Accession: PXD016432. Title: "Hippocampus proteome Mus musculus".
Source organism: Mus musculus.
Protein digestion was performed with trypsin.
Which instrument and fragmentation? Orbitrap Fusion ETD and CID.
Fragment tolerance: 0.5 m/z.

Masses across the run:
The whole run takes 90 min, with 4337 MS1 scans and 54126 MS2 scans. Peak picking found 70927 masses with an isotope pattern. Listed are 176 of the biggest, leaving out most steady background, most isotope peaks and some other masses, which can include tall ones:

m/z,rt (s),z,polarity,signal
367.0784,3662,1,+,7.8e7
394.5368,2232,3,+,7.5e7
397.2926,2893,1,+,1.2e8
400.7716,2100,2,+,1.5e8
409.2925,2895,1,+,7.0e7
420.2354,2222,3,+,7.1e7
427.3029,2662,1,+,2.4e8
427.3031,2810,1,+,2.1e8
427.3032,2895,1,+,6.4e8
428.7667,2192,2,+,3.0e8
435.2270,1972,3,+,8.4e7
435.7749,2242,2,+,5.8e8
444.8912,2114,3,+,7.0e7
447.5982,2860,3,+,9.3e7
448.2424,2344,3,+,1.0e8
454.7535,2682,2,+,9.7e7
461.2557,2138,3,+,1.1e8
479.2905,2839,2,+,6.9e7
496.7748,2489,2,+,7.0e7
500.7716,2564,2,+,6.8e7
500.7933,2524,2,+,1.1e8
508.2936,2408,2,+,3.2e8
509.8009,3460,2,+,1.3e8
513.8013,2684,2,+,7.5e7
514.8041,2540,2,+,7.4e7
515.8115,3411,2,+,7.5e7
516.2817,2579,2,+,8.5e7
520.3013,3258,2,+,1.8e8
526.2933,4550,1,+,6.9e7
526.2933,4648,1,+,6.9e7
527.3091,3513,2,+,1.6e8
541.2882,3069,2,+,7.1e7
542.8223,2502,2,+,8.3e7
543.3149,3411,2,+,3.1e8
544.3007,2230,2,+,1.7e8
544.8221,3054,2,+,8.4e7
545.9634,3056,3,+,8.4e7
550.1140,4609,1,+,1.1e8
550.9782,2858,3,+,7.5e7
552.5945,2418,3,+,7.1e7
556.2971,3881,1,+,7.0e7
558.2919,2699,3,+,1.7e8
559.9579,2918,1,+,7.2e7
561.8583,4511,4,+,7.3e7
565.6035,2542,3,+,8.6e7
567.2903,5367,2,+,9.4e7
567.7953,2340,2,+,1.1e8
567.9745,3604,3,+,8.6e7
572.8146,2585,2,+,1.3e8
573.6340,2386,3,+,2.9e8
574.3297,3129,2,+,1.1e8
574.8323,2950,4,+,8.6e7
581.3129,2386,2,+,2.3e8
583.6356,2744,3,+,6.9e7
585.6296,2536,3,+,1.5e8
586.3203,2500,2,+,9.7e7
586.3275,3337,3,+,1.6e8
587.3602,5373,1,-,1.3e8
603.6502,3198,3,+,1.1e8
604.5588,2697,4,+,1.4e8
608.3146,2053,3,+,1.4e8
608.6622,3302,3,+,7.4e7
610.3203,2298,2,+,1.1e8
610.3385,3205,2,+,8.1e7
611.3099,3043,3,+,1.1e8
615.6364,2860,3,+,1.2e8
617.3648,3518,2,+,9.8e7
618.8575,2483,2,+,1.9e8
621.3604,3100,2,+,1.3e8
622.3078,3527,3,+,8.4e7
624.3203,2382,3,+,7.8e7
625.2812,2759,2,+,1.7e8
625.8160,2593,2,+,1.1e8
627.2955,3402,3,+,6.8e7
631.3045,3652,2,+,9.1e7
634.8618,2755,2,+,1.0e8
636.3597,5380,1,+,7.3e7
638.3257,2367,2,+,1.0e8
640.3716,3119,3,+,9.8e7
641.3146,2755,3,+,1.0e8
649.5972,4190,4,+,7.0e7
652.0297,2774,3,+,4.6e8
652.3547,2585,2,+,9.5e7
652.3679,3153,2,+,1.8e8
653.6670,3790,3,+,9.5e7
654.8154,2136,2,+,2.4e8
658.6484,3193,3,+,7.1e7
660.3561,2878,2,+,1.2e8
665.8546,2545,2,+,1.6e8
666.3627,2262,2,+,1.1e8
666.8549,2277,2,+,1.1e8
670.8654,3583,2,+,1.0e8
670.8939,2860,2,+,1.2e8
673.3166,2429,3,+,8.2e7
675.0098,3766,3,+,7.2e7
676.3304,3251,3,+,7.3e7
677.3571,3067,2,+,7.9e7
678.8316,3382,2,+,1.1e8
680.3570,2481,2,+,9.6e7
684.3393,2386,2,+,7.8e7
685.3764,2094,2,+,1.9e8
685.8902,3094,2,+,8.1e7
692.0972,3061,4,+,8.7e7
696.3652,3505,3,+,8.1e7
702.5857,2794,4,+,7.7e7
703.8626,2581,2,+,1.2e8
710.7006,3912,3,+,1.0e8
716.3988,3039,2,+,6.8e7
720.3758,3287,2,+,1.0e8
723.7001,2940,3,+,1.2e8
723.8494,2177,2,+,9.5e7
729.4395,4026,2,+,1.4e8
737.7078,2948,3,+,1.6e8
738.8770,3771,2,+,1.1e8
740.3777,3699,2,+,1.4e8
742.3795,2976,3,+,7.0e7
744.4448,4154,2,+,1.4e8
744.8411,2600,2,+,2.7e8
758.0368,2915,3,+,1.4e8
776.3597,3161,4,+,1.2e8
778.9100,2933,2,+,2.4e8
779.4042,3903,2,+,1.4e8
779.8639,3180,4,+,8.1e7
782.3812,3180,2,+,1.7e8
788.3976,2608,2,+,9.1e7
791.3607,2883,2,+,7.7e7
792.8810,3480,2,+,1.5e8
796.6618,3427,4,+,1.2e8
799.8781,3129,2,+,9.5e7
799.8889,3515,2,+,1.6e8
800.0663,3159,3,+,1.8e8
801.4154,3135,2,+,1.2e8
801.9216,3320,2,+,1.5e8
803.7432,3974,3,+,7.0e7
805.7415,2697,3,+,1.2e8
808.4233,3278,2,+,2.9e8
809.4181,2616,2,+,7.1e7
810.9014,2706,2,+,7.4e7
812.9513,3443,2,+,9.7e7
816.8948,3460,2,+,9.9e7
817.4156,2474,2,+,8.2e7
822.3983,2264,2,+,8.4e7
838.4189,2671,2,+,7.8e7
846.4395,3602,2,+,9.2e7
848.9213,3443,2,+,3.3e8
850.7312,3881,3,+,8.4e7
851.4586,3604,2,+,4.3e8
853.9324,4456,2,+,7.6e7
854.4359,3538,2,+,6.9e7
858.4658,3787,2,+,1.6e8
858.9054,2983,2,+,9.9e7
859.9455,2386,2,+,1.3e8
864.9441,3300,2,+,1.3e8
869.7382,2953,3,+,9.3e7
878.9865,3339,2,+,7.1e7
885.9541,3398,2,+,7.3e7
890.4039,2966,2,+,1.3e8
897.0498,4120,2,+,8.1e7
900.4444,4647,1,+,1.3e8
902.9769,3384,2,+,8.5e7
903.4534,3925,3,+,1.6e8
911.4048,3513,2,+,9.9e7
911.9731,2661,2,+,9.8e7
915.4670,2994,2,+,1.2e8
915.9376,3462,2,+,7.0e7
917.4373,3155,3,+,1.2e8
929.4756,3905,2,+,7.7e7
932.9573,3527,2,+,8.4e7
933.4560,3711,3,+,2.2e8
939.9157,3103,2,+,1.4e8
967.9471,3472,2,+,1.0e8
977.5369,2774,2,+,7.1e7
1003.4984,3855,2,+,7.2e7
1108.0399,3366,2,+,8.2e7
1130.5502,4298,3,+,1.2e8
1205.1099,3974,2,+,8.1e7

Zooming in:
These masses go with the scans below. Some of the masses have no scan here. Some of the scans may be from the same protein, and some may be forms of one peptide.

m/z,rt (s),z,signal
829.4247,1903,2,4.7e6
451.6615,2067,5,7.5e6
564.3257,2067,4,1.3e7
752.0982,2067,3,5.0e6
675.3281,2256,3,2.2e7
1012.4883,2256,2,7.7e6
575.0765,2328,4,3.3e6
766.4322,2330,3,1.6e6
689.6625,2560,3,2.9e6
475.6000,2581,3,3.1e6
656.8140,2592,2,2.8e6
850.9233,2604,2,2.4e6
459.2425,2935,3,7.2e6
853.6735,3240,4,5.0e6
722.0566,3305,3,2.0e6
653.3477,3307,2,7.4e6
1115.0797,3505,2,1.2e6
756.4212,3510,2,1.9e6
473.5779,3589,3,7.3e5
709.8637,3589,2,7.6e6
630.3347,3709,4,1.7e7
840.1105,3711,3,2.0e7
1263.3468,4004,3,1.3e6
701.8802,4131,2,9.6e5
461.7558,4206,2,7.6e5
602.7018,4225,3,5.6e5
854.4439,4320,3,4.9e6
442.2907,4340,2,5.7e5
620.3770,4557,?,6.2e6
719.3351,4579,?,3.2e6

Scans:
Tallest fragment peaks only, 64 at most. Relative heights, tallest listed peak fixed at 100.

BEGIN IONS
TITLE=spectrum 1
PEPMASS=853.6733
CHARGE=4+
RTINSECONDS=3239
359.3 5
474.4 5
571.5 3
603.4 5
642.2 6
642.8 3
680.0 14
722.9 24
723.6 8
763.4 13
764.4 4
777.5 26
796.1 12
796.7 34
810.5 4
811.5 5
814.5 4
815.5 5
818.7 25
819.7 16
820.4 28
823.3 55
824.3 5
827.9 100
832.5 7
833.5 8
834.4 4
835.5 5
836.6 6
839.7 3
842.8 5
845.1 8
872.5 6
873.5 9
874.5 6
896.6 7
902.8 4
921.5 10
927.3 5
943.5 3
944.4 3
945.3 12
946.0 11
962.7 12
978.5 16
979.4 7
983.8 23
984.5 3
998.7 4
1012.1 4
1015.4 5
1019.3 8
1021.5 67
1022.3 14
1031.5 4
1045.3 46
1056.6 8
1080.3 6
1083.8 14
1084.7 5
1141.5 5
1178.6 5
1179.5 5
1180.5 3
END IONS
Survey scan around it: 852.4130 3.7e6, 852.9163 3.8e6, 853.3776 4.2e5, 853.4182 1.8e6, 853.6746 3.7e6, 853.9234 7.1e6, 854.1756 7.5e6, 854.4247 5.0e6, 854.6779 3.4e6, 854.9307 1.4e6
Ion assignments: 359.3 is y_3 +IAR; 474.4 is y_4 +D; 603.4 is y_5 +E; 763.4 is y_6 +C[Carbamidomethyl]; 921.5 is y_8 +AS; 978.5 is y_9 +G; 1141.5 is y_10 +Y; 818.7 is b_8; 832.5 is y_7-H2O; 764.4 is y_6 13C; 819.7 is b_8 13C; 979.4 is y_9 13C
Candidate: [Carbamidomethyl]-VLGAHILGPGAGEMVNEAALALEYGASC[Carbamidomethyl]EDIAR - outside chance, 30%; else none of these - favoured, 70%
Protein: Dihydrolipoyl dehydrogenase, mitochondrial (Dld, O08749), if the peptide is right

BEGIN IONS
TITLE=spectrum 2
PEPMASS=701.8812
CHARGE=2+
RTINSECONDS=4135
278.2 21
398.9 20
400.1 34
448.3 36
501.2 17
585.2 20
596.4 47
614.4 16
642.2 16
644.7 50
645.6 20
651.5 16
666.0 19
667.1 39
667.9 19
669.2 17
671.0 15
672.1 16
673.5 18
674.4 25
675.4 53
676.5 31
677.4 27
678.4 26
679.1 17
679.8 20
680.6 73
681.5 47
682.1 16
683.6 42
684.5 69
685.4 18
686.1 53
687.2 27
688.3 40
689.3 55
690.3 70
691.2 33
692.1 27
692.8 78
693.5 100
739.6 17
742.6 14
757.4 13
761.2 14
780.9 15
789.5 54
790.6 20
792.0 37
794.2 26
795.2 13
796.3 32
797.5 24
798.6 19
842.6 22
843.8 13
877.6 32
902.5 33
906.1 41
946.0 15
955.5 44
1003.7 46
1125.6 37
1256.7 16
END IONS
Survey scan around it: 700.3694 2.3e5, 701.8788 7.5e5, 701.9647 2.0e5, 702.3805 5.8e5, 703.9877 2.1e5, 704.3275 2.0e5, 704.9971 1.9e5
Ion assignments: 278.2 is y_2 +MK; 448.3 is y_4 +GI; 675.4 is y_6 +NI; 789.5 is y_7 +N; 902.5 is y_8 +I; 1003.7 is y_9 +T; 400.1 is b_3 +[Carbamyl]-GWL; 501.2 is b_4 +T; 614.4 is b_5 +I; 955.5 is b_8 +NNI; 1125.6 is b_10 +GI; 1256.7 is b_11 +M; 692.8 is p-H2O++; 790.6 is y_7 13C
Candidate: [Carbamyl]-GWLTINNIGIMK - probable, 85%; else none of these - outside chance, 15%
Protein: Dynamin-1 (Dnm1, P39053)

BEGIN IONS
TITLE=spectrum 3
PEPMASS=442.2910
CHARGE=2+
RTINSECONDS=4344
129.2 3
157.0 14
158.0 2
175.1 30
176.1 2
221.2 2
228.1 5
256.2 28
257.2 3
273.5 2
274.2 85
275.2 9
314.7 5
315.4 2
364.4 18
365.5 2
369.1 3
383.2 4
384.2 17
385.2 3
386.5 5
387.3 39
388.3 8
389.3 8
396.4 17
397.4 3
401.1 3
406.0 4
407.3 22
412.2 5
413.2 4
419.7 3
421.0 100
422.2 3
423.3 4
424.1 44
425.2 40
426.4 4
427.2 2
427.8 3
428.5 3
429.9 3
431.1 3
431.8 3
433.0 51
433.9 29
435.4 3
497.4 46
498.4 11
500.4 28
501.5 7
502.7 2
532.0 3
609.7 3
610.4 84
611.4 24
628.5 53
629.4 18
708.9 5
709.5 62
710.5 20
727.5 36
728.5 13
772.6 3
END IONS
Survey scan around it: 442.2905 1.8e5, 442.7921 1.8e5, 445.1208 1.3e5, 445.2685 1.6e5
Ion assignments: 175.1 is y_1 +R; 274.2 is y_2 +V; 387.3 is y_3 +L; 500.4 is y_4 +L; 628.5 is y_5 +Q; 314.7 is y_5++; 727.5 is y_6 +V; 364.4 is y_6++; 157.0 is b_1 +[Carbamyl]-L; 256.2 is b_2 +V; 384.2 is b_3 +Q; 497.4 is b_4 +L; 610.4 is b_5 +L; 709.5 is b_6 +V; 129.2 is a_1; 228.1 is a_2; 433.0 is p-H2O++; 385.2 is b_3 13C; 388.3 is y_3 13C; 498.4 is b_4 13C; 501.5 is y_4 13C; 629.4 is y_5 13C; 728.5 is y_6 13C
Candidate: [Carbamyl]-LVQLLVR - probable, 90%
Protein: Catenin beta-1 (Ctnnb1, Q02248)

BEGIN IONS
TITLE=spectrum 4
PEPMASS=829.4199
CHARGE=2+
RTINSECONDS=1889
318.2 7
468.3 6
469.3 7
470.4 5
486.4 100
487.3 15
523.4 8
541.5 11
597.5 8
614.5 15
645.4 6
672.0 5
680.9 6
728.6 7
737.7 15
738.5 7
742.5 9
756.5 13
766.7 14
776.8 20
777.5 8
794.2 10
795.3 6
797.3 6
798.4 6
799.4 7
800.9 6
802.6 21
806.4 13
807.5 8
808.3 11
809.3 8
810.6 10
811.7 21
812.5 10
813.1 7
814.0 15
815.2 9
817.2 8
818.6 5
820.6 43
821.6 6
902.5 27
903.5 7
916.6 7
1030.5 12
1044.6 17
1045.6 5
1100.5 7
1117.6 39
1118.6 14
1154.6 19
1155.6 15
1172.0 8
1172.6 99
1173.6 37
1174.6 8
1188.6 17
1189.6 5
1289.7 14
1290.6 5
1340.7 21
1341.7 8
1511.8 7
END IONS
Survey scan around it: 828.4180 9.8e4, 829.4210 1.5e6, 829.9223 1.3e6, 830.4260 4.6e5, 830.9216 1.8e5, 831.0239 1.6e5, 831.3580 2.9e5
Ion assignments: 318.2 is y_3 +GNK; 486.4 is y_5 +PA; 614.5 is y_6 +Q; 742.5 is y_7 +Q; 902.5 is y_8 +C[Carbamidomethyl]; 1030.5 is y_9 +Q; 1117.6 is y_10 +S; 1188.6 is y_11 +A; 1289.7 is y_12 +T; 645.4 is y_12++; 680.9 is y_13++ +A; 737.7 is y_14++ +L; 794.2 is y_15++ +L; 470.4 is b_5; 541.5 is b_6 +A; 756.5 is b_8 +SQ; 916.6 is b_9 +C[Carbamidomethyl]; 1044.6 is b_10 +Q; 1172.6 is b_11 +Q; 1340.7 is b_13 +PA; 1511.8 is b_15 +GN; 468.3 is y_5-H2O; 469.3 is y_5-NH3; 597.5 is y_6-NH3; 1100.5 is y_10-NH3; 672.0 is y_13-H2O++; 523.4 is b_6-H2O; 1154.6 is b_11-H2O; 820.6 is p-H2O++; 487.3 is y_5 13C; 903.5 is y_8 13C; 1045.6 is b_10 13C; 1118.6 is y_10 13C; 1173.6 is b_11 13C; 1189.6 is y_11 13C; 1290.6 is y_12 13C; 1341.7 is b_13 13C
Candidate: ALLATASQC[Carbamidomethyl]QQPAGNK - secure, 99%
Protein: Adenylyl cyclase-associated protein 1 (Cap1, P40124)

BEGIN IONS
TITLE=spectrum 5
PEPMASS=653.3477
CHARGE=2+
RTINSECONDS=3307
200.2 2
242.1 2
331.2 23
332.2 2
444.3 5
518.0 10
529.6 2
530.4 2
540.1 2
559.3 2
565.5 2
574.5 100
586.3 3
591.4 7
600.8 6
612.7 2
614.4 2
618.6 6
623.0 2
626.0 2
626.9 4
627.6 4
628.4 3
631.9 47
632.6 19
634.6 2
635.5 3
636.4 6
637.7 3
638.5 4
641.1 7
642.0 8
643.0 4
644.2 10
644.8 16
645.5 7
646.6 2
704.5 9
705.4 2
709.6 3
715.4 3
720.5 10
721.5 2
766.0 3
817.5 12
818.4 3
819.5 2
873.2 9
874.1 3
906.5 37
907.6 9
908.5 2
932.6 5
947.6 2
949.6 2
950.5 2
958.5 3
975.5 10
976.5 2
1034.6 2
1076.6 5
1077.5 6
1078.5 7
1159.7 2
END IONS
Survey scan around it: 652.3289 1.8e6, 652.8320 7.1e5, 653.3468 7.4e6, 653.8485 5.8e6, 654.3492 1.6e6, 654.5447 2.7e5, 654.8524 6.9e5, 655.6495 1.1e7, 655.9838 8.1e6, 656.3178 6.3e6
Ion assignments: 331.2 is y_3 +PSK; 444.3 is y_4 +I; 591.4 is y_5 +F; 720.5 is y_6 +E; 906.5 is y_7 +W; 1034.6 is y_8 +K; 518.0 is y_8++; 574.5 is y_9++ +I; 586.3 is b_4; 715.4 is b_5 +E; 975.5 is b_7 +FI; 1159.7 is b_9 +PS; 958.5 is b_7-NH3; 644.2 is p-H2O++; 721.5 is y_6 13C; 907.6 is y_7 13C; 976.5 is b_7 13C
Candidate: [Carbamyl]-DIKWEFIPSK - favoured, 80%; else none of these - outside chance, 20%
Protein: V-type proton ATPase catalytic subunit A (Atp6v1a, P50516), if the peptide is right

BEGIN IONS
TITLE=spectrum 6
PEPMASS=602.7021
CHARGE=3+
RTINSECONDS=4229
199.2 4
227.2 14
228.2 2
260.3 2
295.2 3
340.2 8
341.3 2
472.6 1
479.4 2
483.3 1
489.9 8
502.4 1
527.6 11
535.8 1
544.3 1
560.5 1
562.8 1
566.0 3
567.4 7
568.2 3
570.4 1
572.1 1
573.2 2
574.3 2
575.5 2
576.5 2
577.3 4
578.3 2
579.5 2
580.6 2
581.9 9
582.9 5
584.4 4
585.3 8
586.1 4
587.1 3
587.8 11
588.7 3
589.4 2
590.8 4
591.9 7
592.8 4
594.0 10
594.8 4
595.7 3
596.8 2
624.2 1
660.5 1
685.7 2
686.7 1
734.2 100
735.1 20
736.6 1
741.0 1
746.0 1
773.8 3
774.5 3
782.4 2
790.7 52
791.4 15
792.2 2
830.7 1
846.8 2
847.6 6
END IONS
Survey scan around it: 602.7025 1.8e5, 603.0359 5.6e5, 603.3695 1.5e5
Ion assignments: 260.3 is y_2 +IK; 479.4 is y_8++; 734.2 is y_12++; 790.7 is y_13++ +I; 227.2 is b_2 +IL; 340.2 is b_3 +I; 581.9 is b_10++; 199.2 is a_2; 527.6 is y_13+++ or y_9-NH3++
Candidate: ILIPWLLSPERLDIK - secure, 99%
Protein: Atlastin-1 (Atl1, Q8BH66)

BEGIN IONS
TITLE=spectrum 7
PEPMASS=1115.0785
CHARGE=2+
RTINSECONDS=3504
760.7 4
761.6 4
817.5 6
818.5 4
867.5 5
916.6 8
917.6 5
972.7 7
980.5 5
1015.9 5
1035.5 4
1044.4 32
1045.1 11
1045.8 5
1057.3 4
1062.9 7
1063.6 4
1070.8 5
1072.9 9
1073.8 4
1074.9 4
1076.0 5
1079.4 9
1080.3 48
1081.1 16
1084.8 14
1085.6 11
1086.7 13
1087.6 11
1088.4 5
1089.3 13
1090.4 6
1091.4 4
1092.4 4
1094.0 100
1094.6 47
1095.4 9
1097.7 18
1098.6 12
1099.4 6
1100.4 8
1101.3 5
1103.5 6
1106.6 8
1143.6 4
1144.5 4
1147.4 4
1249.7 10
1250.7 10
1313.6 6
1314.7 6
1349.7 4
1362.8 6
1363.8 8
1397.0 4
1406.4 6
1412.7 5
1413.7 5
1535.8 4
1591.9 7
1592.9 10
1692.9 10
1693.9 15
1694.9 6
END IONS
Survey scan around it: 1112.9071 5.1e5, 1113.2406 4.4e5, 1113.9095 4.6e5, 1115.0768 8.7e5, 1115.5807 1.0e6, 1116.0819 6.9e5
Ion assignments: 817.5 is y_7; 916.6 is y_8 +V; 1086.7 is y_10 +GI; 1249.7 is y_11 +Y; 1362.8 is y_12 +I; 1591.9 is y_15 +GGD; 1692.9 is y_16 +T; 1044.4 is y_20++; 867.5 is b_9; 980.5 is b_10 +I; 1143.6 is b_11 +Y; 1313.6 is b_13 +GI; 1412.7 is b_14 +V; 818.5 is y_7 13C; 917.6 is y_8 13C; 1087.6 is y_10 13C; 1314.7 is b_13 13C; 1413.7 is b_14 13C
Candidate: [Carbamyl]-VGSHITGGDIYGIVNENSLIK - outside chance, 35%; else none of these - favoured, 65%
Protein: V-type proton ATPase catalytic subunit A (Atp6v1a, P50516), if the peptide is right

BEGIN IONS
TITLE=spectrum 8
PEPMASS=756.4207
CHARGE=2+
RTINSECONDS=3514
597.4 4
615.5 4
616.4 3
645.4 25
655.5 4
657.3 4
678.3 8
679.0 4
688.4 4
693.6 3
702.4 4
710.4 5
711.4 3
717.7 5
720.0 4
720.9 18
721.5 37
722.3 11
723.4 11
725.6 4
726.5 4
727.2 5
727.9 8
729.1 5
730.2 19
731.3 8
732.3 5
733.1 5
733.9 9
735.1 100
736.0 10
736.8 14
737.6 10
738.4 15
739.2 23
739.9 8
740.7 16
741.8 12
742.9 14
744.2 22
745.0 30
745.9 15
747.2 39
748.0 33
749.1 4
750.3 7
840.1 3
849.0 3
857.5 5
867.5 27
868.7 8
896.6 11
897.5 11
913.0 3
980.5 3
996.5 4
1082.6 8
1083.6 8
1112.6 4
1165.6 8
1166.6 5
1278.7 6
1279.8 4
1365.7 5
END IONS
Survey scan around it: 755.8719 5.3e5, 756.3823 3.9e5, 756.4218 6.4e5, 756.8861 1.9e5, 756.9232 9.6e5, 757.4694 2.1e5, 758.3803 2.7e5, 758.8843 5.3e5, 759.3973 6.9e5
Ion assignments: 645.4 is y_6; 857.5 is y_8 +PD; 1112.6 is y_10 +VR; 678.3 is y_12++ +GW; 655.5 is b_5; 867.5 is b_7 +PD; 980.5 is b_8 +L; 1165.6 is b_10 +GQ; 1278.7 is b_11 +L; 1365.7 is b_12 +S; 996.5 is y_9-NH3; 747.2 is p-H2O++; 868.7 is b_7 13C; 1166.6 is b_10 13C; 1279.8 is b_11 13C
Candidate: [Carbamyl]-LGWVRPDLGQLSK - favoured, 80%; else none of these - outside chance, 20%
Protein: NADH dehydrogenase [ubiquinone] 1 alpha subcomplex subunit 8 (Ndufa8, Q9DCJ5), if the peptide is right

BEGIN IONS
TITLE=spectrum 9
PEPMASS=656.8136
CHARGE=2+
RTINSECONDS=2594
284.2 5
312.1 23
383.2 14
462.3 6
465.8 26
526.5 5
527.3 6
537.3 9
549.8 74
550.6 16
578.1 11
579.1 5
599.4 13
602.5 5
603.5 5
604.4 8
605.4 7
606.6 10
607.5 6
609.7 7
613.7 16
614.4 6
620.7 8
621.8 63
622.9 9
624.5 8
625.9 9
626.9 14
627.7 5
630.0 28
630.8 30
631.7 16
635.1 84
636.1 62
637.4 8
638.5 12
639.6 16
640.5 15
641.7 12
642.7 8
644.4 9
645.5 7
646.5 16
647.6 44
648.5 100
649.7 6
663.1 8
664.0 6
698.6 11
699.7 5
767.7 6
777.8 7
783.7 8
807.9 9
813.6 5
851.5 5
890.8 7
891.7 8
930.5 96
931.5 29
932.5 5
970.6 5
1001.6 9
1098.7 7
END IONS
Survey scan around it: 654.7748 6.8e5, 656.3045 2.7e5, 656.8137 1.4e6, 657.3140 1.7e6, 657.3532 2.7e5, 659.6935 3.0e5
Ion assignments: 599.4 is y_4; 930.5 is y_7 +PSF; 465.8 is y_7++; 1001.6 is y_8 +A; 1098.7 is y_9 +P; 549.8 is y_9++; 312.1 is b_3 +[Carbamyl]-GNP; 383.2 is b_4 +A; 851.5 is b_8; 284.2 is a_3; 647.6 is p-H2O++; 931.5 is y_7 13C
Candidate: [Carbamyl]-GNPAPSFHWTR - favoured, 75%; else none of these - outside chance, 25%
Protein: Neurofascin (Nfasc, Q810U3), if the peptide is right

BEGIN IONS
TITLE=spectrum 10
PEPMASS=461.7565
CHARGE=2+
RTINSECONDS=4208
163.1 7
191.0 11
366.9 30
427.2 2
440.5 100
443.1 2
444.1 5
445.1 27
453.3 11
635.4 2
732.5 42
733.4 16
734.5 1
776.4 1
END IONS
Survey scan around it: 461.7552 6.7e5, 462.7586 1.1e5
Ion assignments: 635.4 is y_5; 732.5 is y_6 +P; 366.9 is y_6++; 191.0 is b_1 +[Carbamyl]-F; 776.4 is b_6; 163.1 is a_1; 733.4 is y_6 13C
Candidate: [Carbamyl]-FPFELVK - favoured, 75%; else [Carbamyl]-FPFEIVK - outside chance, 15%
The I/L forms fit the peaks equally well.
Protein: Dynamin-1 (Dnm1, P39053) (or a close relative)

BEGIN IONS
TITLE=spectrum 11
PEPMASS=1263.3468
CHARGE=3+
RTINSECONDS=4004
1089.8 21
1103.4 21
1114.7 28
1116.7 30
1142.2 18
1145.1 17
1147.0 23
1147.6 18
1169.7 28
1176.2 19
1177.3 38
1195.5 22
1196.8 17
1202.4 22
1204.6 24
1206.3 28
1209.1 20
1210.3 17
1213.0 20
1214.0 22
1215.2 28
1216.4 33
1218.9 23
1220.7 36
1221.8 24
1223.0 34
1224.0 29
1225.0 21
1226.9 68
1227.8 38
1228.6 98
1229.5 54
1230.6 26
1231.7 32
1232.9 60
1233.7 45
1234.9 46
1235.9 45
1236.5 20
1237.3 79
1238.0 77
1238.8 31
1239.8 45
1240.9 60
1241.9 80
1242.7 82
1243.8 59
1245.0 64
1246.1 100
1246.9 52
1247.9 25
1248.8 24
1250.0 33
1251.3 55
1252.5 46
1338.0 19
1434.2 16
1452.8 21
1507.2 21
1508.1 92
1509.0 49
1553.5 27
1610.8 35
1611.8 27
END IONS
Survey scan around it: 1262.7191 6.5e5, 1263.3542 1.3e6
Ion assignments: 1114.7 is y_9; 1242.7 is y_10 +Q; 1610.8 is y_14; 1226.9 is y_22++; 1553.5 is y_28++; 1176.2 is y_32+++; 1089.8 is b_20++; 1216.4 is b_23++ +PVG; 1338.0 is b_25++ +DQ; 1243.8 is y_10 13C; 1611.8 is y_14 13C
Candidate: VYSPHVLNLTLVDLPGMTKVPVGDQPPDIEFQIR - uncertain, 60%; else none of these - uncertain, 40%
Protein: Dynamin-1 (Dnm1, P39053), if the peptide is right

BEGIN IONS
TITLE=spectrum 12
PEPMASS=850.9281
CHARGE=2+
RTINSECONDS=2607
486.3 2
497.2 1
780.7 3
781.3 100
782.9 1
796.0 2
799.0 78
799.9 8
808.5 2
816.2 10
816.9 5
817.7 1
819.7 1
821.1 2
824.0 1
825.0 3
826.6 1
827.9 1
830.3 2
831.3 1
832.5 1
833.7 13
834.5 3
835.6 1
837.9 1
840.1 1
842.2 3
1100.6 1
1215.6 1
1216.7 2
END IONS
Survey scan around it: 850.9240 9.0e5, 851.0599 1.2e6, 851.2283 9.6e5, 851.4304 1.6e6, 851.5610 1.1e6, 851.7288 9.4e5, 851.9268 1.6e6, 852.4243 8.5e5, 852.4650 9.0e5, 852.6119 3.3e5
Ion assignments: no ion series assigned
Candidate: unknown

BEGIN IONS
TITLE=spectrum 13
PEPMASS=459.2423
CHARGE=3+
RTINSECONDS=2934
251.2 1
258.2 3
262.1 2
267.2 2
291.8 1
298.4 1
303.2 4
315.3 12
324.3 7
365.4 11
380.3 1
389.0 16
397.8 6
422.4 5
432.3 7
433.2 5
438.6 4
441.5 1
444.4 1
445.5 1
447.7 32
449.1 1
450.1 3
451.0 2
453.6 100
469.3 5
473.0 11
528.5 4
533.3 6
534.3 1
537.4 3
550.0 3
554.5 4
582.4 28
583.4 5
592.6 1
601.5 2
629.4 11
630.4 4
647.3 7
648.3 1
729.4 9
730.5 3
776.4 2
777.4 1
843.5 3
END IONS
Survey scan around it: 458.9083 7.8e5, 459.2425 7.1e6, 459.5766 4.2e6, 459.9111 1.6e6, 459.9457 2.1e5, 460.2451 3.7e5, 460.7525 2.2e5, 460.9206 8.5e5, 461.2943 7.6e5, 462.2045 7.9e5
Ion assignments: 303.2 is y_2 +QR; 432.3 is y_3 +E; 533.3 is y_4 +T; 267.2 is y_4++; 647.3 is y_5 +N; 324.3 is y_5++; 397.8 is y_6++ +F; 469.3 is b_4; 582.4 is b_5 +L; 729.4 is b_6 +F; 365.4 is b_6++; 843.5 is b_7 +N; 422.4 is b_7++; 473.0 is b_8++ +T; 537.4 is b_9++ +E; 629.4 is y_5-H2O; 315.3 is y_5-H2O++; 776.4 is y_6-H2O; 389.0 is y_6-H2O++; 453.6 is p-H2O+++; 534.3 is y_4 13C; 583.4 is b_5 13C; 630.4 is y_5-H2O 13C; 648.3 is y_5 13C; 730.5 is b_6 13C; 777.4 is y_6-H2O 13C
Candidate: HIFALFNTEQR - secure, 99%
Protein: Dynamin-1 (Dnm1, P39053)

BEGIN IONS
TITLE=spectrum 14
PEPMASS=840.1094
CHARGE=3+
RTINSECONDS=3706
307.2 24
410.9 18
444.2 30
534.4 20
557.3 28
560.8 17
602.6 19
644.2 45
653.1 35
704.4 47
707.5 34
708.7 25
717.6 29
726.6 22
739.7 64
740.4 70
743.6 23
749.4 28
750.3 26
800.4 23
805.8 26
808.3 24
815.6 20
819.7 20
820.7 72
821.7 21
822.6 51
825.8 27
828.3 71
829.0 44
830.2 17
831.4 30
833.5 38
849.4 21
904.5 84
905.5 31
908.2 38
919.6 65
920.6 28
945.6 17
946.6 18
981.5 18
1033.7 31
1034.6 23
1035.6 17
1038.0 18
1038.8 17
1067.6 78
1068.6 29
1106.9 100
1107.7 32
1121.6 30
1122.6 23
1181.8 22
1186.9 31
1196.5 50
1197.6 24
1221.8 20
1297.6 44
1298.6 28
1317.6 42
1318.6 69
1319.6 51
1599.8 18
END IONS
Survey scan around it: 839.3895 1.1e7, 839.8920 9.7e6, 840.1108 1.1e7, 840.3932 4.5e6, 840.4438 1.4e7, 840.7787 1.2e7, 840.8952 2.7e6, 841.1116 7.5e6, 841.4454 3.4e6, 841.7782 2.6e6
Ion assignments: 307.2 is y_2 +C[Carbamidomethyl]K; 444.2 is y_3 +H; 557.3 is y_4 +L; 704.4 is y_5 +F; 833.5 is y_6 +E; 904.5 is y_7 +A; 1067.6 is y_8 +Y; 534.4 is y_8++; 1196.5 is y_9 +E; 1297.6 is y_10 +T; 743.6 is y_12++ +ST; 1599.8 is y_13 +N; 800.4 is y_13++; 1181.8 is y_20++; 707.5 is b_6; 820.7 is b_7 +L; 410.9 is b_7++; 919.6 is b_8 +V; 1033.7 is b_9 +N; 560.8 is b_10++ +S; 1221.8 is b_11 +T; 726.6 is b_13++ +TE; 808.3 is b_14++ +Y; 908.2 is b_16++ +AE; 981.5 is b_17++ +F; 1038.0 is b_18++ +L; 1106.9 is b_19++ +H; 1186.9 is b_20++ +C[Carbamidomethyl]; 602.6 is b_11-H2O++; 653.1 is b_12-H2O++; 717.6 is b_13-H2O++; 821.7 is b_7 13C; 905.5 is y_7 13C; 920.6 is b_8 13C; 1034.6 is b_9 13C; 1068.6 is y_8 13C; 1197.6 is y_9 13C; 1298.6 is y_10 13C
Candidate: RPLVLQLVNSTTEYAEFLHC[Carbamidomethyl]K - secure, 99%
Protein: Dynamin-1 (Dnm1, P39053)

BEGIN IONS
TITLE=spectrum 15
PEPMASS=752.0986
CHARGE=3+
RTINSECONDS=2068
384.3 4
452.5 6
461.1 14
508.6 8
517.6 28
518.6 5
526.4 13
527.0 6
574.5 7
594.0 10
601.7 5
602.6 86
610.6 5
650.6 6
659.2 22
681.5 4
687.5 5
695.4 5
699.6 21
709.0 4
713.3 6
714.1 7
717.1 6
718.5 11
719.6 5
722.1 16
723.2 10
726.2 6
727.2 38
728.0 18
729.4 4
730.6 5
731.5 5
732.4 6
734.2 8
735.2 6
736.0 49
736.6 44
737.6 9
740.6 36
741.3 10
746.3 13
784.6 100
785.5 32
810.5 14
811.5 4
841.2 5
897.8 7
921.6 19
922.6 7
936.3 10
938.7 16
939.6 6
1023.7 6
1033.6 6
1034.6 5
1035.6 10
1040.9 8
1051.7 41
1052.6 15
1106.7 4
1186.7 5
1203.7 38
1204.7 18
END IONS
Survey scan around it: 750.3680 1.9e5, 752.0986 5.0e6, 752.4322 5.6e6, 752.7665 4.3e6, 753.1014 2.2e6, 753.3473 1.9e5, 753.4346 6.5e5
Ion assignments: 574.5 is y_5; 687.5 is y_6 +L; 784.6 is y_7 +P; 921.6 is y_8 +H; 1035.6 is y_9 +N; 1106.7 is y_10 +A; 1203.7 is y_11 +P; 602.6 is y_11++; 659.2 is y_12++ +L; 936.3 is y_17++; 384.3 is b_3 +QVR; 681.5 is b_6 +PVT; 810.5 is b_7 +E; 938.7 is b_8 +K; 1051.7 is b_9 +L; 526.4 is b_9++; 610.6 is b_11++ +PA; 736.0 is b_13++ +NH; 841.2 is b_15++ +PL; 897.8 is b_16++ +L; 1040.9 is b_19++ +TGQ; 1186.7 is y_11-NH3; 1033.6 is b_9-H2O; 727.2 is b_13-H2O++; 1023.7 is a_9; 746.3 is p-H2O+++; 785.5 is y_7 13C; 811.5 is b_7 13C; 922.6 is y_8 13C; 939.6 is b_8 13C; 1052.6 is b_9 13C; 1204.7 is y_11 13C
Candidate: QVRPVTEKLPANHPLLTGQR - secure, 99%
Protein: V-type proton ATPase catalytic subunit A (Atp6v1a, P50516)

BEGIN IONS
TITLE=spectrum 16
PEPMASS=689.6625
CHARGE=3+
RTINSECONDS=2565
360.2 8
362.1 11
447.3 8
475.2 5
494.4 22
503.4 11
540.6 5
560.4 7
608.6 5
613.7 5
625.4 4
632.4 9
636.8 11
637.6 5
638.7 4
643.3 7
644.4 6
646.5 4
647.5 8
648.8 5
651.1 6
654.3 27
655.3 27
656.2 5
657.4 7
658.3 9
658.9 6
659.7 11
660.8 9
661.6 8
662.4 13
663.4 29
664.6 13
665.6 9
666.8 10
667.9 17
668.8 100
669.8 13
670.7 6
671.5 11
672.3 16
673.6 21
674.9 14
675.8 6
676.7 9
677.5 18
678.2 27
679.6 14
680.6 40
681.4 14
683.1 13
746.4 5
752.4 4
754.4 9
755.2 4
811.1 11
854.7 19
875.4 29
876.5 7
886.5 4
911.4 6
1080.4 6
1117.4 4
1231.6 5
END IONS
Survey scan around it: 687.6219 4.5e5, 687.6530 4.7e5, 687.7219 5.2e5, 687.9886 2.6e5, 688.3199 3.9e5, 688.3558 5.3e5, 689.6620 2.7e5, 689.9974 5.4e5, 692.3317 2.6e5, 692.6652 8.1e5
Ion assignments: 360.2 is y_4; 447.3 is y_5 +S; 560.4 is y_6 +L; 655.3 is y_12++; 643.3 is b_6; 886.5 is b_8 +DQ; 608.6 is b_11++ +IDT; 754.4 is b_13++ +YE; 811.1 is b_14++ +L; 854.7 is b_15++ +S; 911.4 is b_17++ +GG; 672.3 is y_7-NH3; 625.4 is b_6-H2O; 680.6 is b_12-H2O++
Candidate: [Carbamyl]-RIEGSGDQIDTYELSGGAR - outside chance, 35%; else none of these - favoured, 65%
Protein: Dynamin-1 (Dnm1, P39053), if the peptide is right

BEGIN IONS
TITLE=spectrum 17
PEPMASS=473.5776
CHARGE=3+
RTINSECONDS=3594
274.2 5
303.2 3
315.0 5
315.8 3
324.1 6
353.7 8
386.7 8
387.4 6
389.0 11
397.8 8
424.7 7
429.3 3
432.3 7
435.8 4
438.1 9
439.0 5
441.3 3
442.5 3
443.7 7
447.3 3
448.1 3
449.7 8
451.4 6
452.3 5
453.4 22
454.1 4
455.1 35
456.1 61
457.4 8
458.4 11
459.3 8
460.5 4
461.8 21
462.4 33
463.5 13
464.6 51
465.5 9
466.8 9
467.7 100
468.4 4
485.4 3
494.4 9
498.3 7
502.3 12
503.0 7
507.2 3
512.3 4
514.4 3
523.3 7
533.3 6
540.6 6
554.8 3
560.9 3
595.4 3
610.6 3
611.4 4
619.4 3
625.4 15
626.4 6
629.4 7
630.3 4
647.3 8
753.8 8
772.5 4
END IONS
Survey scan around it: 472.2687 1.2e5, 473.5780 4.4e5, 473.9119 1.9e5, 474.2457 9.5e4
Compared with scan 13, this peptide measures about 43.01 Da heavier. The peaks in common include that scan's y_2, y_3, y_4 and y_5. Shifted by that mass, divided by the ion's charge: that scan's b_4 to 512.3, b_5 to 625.4, b_6 to 772.5, b_6++ to 386.7, b_8++ to 494.4.
Ion assignments: 303.2 is y_2 +QR; 432.3 is y_3 +E; 533.3 is y_4 +T; 647.3 is y_5 +N; 441.3 is b_3 +[Carbamyl]-HIF; 512.3 is b_4 +A; 625.4 is b_5 +L; 772.5 is b_6 +F; 386.7 is b_6++; 494.4 is b_8++ +NT; 467.7 is p-H2O+++; 626.4 is b_5 13C
Candidate: [Carbamyl]-HIFALFNTEQR - probable, 85%; else none of these - outside chance, 15%
Protein: Dynamin-1 (Dnm1, P39053)

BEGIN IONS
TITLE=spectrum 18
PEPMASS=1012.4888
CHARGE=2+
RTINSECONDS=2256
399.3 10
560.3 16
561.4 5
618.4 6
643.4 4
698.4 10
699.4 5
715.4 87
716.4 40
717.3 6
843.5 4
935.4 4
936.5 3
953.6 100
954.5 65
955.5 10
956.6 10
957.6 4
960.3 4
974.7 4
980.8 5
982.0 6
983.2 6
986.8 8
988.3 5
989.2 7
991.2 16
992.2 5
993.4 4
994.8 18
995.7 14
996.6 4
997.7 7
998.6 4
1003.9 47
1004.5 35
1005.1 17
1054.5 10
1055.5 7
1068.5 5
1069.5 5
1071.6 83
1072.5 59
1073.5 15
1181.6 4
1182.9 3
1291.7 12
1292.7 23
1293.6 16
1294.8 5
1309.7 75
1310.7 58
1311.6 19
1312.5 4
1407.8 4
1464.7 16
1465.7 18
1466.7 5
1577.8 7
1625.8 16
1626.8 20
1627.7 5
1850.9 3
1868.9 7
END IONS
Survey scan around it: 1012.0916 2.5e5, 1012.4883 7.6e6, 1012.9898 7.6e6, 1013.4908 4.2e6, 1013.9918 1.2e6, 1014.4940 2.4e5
Ion assignments: 560.3 is y_6; 953.6 is y_9 +TYE; 1068.5 is y_10 +D; 1181.6 is y_11 +I; 1309.7 is y_12 +Q; 1625.8 is y_16; 399.3 is b_3 +RIE; 715.4 is b_7; 843.5 is b_8 +Q; 956.6 is b_9 +I; 1071.6 is b_10 +D; 1464.7 is b_13 +TYE; 1577.8 is b_14 +L; 1291.7 is y_12-H2O; 1292.7 is y_12-NH3; 1407.8 is y_13-NH3; 1850.9 is y_18-NH3; 698.4 is b_7-NH3; 1054.5 is b_10-NH3; 1003.9 is p-H2O++; 561.4 is y_6 13C; 699.4 is b_7-NH3 13C; 716.4 is b_7 13C; 954.5 is y_9 13C; 957.6 is b_9 13C; 1055.5 is b_10-NH3 13C; 1072.5 is b_10 13C; 1293.6 is y_12-NH3 13C; 1310.7 is y_12 13C; 1465.7 is b_13 13C; 1626.8 is y_16 13C
Candidate: RIEGSGDQIDTYELSGGAR - probable, 90%
Protein: Dynamin-1 (Dnm1, P39053)

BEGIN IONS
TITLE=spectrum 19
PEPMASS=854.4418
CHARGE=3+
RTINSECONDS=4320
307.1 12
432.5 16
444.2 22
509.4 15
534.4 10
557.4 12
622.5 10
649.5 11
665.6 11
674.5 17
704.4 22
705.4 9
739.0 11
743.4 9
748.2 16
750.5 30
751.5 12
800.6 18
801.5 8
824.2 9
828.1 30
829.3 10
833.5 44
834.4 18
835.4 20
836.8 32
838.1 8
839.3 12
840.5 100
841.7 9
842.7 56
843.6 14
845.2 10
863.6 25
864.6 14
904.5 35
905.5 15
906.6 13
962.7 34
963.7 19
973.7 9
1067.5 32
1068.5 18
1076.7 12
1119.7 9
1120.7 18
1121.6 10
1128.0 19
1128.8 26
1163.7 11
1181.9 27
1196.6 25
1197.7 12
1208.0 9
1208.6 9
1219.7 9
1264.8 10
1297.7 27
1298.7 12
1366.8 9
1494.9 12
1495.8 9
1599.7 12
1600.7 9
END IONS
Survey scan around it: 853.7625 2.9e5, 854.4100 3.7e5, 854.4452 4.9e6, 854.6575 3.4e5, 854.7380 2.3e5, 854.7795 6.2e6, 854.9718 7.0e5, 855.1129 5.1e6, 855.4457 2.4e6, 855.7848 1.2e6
Compared with scan 14, the neutral mass is about 43.00 Da heavier. Shared peaks include that scan's y_7, y_8, y_9, y_10, y_12++, y_13, y_13++ and y_20++. Moved by the same mass, divided by the ion's charge: scan 14's b_6 to 750.5, b_7 to 863.6, b_7++ to 432.5, b_8 to 962.7, b_11 to 1264.8.
Ion assignments: 307.1 is y_2 +C[Carbamidomethyl]K; 444.2 is y_3 +H; 557.4 is y_4 +L; 704.4 is y_5 +F; 833.5 is y_6 +E; 904.5 is y_7 +A; 1067.5 is y_8 +Y; 1196.6 is y_9 +E; 1297.7 is y_10 +T; 649.5 is y_10++; 743.4 is y_12++ +ST; 1599.7 is y_13 +N; 800.6 is y_13++; 1181.9 is y_20++; 509.4 is b_4; 622.5 is b_5 +L; 750.5 is b_6 +Q; 863.6 is b_7 +L; 432.5 is b_7++; 962.7 is b_8 +V; 1163.7 is b_10 +NS; 1264.8 is b_11 +T; 1494.9 is b_13 +TE; 748.2 is b_13++; 1128.0 is b_19++; 674.5 is b_12-H2O++; 739.0 is b_13-H2O++; 1076.7 is b_9 or y_18++; 705.4 is y_5 13C; 751.5 is b_6 13C; 834.4 is y_6 13C; 864.6 is b_7 13C; 905.5 is y_7 13C; 963.7 is b_8 13C; 1068.5 is y_8 13C; 1197.7 is y_9 13C; 1298.7 is y_10 13C; 1495.8 is b_13 13C; 1600.7 is y_13 13C
Candidate: [Carbamyl]-RPLVLQLVNSTTEYAEFLHC[Carbamidomethyl]K - favoured, 75%; else none of these - outside chance, 25%
Protein: Dynamin-1 (Dnm1, P39053), if the peptide is right

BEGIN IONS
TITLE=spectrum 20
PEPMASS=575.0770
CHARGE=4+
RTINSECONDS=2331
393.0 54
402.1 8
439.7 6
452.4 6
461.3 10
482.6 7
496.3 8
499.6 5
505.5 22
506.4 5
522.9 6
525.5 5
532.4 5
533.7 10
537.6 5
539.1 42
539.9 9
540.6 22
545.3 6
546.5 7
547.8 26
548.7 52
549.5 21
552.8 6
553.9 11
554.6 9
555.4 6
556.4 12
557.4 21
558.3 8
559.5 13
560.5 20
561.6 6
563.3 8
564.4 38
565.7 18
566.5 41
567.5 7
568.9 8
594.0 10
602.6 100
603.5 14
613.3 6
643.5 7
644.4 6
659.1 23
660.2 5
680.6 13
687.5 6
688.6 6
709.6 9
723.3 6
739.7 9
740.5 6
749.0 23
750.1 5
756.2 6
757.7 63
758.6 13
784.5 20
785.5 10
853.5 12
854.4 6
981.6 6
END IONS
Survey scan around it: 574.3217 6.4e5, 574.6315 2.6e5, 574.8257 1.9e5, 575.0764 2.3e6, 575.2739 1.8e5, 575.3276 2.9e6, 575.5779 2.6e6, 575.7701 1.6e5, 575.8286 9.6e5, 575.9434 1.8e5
Relative to scan 15, this peptide measures about 43.00 Da heavier. Recurring here: scan 15's y_6, y_7, y_11++ and y_12++. Moved by the same mass, divided by the ion's charge: that scan's b_7 to 853.5, b_8 to 981.6, b_9++ to 547.8, b_13++ to 757.7.
Ion assignments: 461.3 is y_4; 687.5 is y_6 +LL; 784.5 is y_7 +P; 393.0 is y_7++; 553.9 is y_10++ +ANH; 602.6 is y_11++ +P; 402.1 is y_11+++; 659.1 is y_12++ +L; 709.6 is y_19+++; 853.5 is b_7; 981.6 is b_8 +K; 547.8 is b_9++ +L; 757.7 is b_13++; 505.5 is b_13+++; 556.4 is y_5-H2O; 557.4 is y_5-NH3; 558.3 is y_5-NH3 13C; 785.5 is y_7 13C; 854.4 is b_7 13C
Candidate: [Carbamyl]-QVRPVTEKLPANHPLLTGQR - favoured, 75%; else none of these - outside chance, 25%
Protein: V-type proton ATPase catalytic subunit A (Atp6v1a, P50516), if the peptide is right

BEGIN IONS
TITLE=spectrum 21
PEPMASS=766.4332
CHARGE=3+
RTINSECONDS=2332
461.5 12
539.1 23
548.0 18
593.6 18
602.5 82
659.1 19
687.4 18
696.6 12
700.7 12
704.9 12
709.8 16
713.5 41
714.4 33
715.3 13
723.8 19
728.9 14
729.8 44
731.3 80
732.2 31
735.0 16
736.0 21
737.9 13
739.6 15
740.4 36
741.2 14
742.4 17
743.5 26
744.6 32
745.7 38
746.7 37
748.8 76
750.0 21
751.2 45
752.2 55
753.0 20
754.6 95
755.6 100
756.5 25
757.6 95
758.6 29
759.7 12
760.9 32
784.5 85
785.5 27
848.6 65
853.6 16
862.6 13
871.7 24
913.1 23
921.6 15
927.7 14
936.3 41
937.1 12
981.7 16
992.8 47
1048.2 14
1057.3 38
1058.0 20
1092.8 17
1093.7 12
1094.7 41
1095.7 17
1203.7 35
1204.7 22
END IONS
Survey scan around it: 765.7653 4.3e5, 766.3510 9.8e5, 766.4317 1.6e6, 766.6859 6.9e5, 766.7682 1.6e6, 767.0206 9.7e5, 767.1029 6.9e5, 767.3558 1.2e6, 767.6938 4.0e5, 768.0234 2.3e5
Ion assignments: 687.4 is y_6; 784.5 is y_7 +P; 921.6 is y_8 +H; 1203.7 is y_11 +PAN; 602.5 is y_11++; 659.1 is y_12++ +L; 936.3 is y_17++; 709.8 is y_19+++ +VR; 981.7 is b_8; 1094.7 is b_9 +L; 548.0 is b_9++; 757.6 is b_13++; 862.6 is b_15++ +PL; 461.5 is y_8++ or y_4; 853.6 is b_7 or b_15-H2O++; 785.5 is y_7 13C; 1095.7 is b_9 13C; 1204.7 is y_11 13C
Candidate: [Carbamyl]-QVRPVTEKLPANHPLLTGQR - outside chance, 30%; else none of these - favoured, 70%
Protein: V-type proton ATPase catalytic subunit A (Atp6v1a, P50516), if the peptide is right

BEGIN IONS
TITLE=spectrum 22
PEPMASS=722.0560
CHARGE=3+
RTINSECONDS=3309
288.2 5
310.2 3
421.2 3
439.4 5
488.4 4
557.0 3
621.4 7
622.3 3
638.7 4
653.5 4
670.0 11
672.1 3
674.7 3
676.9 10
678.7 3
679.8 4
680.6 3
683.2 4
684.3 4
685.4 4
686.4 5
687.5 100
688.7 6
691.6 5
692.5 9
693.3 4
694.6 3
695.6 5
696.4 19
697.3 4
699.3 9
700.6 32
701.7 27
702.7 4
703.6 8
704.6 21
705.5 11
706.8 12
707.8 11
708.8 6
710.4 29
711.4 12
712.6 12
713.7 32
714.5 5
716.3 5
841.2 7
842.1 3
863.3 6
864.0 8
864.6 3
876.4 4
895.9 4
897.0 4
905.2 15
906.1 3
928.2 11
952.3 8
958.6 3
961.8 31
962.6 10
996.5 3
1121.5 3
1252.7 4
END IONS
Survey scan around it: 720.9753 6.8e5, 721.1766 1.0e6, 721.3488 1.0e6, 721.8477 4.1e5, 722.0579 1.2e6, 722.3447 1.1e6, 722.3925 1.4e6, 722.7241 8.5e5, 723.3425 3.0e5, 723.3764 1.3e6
Ion assignments: 310.2 is y_2 +YK; 653.5 is y_5 +VDE; 676.9 is y_11++; 841.2 is y_14++ +SQL; 905.2 is y_15++ +Q; 961.8 is y_16++ +L; 699.3 is b_6; 928.2 is b_16++; 421.2 is y_3-H2O
Candidate: NKLQSQLLSIEKEVDEYK - secure, 99%
Protein: Dynamin-1 (Dnm1, P39053)

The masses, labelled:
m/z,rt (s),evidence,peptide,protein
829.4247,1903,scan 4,ALLATASQC[Carbamidomethyl]QQPAGNK,Cap1
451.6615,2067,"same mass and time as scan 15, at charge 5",QVRPVTEKLPANHPLLTGQR,Atp6v1a
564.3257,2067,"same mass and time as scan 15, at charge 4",QVRPVTEKLPANHPLLTGQR,Atp6v1a
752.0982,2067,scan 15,QVRPVTEKLPANHPLLTGQR,Atp6v1a
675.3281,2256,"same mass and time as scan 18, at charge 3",RIEGSGDQIDTYELSGGAR,Dnm1
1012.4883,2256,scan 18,RIEGSGDQIDTYELSGGAR,Dnm1
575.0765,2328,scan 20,[Carbamyl]-QVRPVTEKLPANHPLLTGQR (uncertain),"Atp6v1a, if the peptide is right"
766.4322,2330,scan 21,[Carbamyl]-QVRPVTEKLPANHPLLTGQR (only a guess),"Atp6v1a, if the peptide is right"
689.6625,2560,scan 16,[Carbamyl]-RIEGSGDQIDTYELSGGAR (only a guess),"Dnm1, if the peptide is right"
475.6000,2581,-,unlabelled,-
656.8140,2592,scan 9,[Carbamyl]-GNPAPSFHWTR (uncertain),"Nfasc, if the peptide is right"
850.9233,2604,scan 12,unlabelled,-
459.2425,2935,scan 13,HIFALFNTEQR,Dnm1
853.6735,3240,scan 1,[Carbamidomethyl]-VLGAHILGPGAGEMVNEAALALEYGASC[Carbamidomethyl]EDIAR (only a guess),"Dld, if the peptide is right"
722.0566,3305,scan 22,NKLQSQLLSIEKEVDEYK,Dnm1
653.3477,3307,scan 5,[Carbamyl]-DIKWEFIPSK (uncertain),"Atp6v1a, if the peptide is right"
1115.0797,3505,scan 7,[Carbamyl]-VGSHITGGDIYGIVNENSLIK (only a guess),"Atp6v1a, if the peptide is right"
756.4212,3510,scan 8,[Carbamyl]-LGWVRPDLGQLSK (uncertain),"Ndufa8, if the peptide is right"
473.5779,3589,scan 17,[Carbamyl]-HIFALFNTEQR,Dnm1
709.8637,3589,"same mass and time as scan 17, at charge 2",[Carbamyl]-HIFALFNTEQR,Dnm1
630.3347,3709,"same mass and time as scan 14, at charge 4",RPLVLQLVNSTTEYAEFLHC[Carbamidomethyl]K,Dnm1
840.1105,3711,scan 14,RPLVLQLVNSTTEYAEFLHC[Carbamidomethyl]K,Dnm1
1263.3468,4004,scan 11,VYSPHVLNLTLVDLPGMTKVPVGDQPPDIEFQIR (uncertain),"Dnm1, if the peptide is right"
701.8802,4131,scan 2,[Carbamyl]-GWLTINNIGIMK,Dnm1
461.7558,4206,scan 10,[Carbamyl]-FPFELVK (I or L uncertain),Dnm1 (or a close relative)
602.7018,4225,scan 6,ILIPWLLSPERLDIK,Atl1
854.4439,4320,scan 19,[Carbamyl]-RPLVLQLVNSTTEYAEFLHC[Carbamidomethyl]K (uncertain),"Dnm1, if the peptide is right"
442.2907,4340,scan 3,[Carbamyl]-LVQLLVR,Ctnnb1
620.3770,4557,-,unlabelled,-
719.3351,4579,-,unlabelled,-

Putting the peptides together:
- Scans 2, 10, 13, 14, 17, 18 and 22: 6 peptides of Dynamin-1 (Dnm1, P39053). These scans cover residues 67-87, 298-315, 343-361, 370-376, 524-535 and 584-594 of its 867 residues. 1 of the peptides could also come from a close relative. Scans 11, 16 and 19 may belong here too.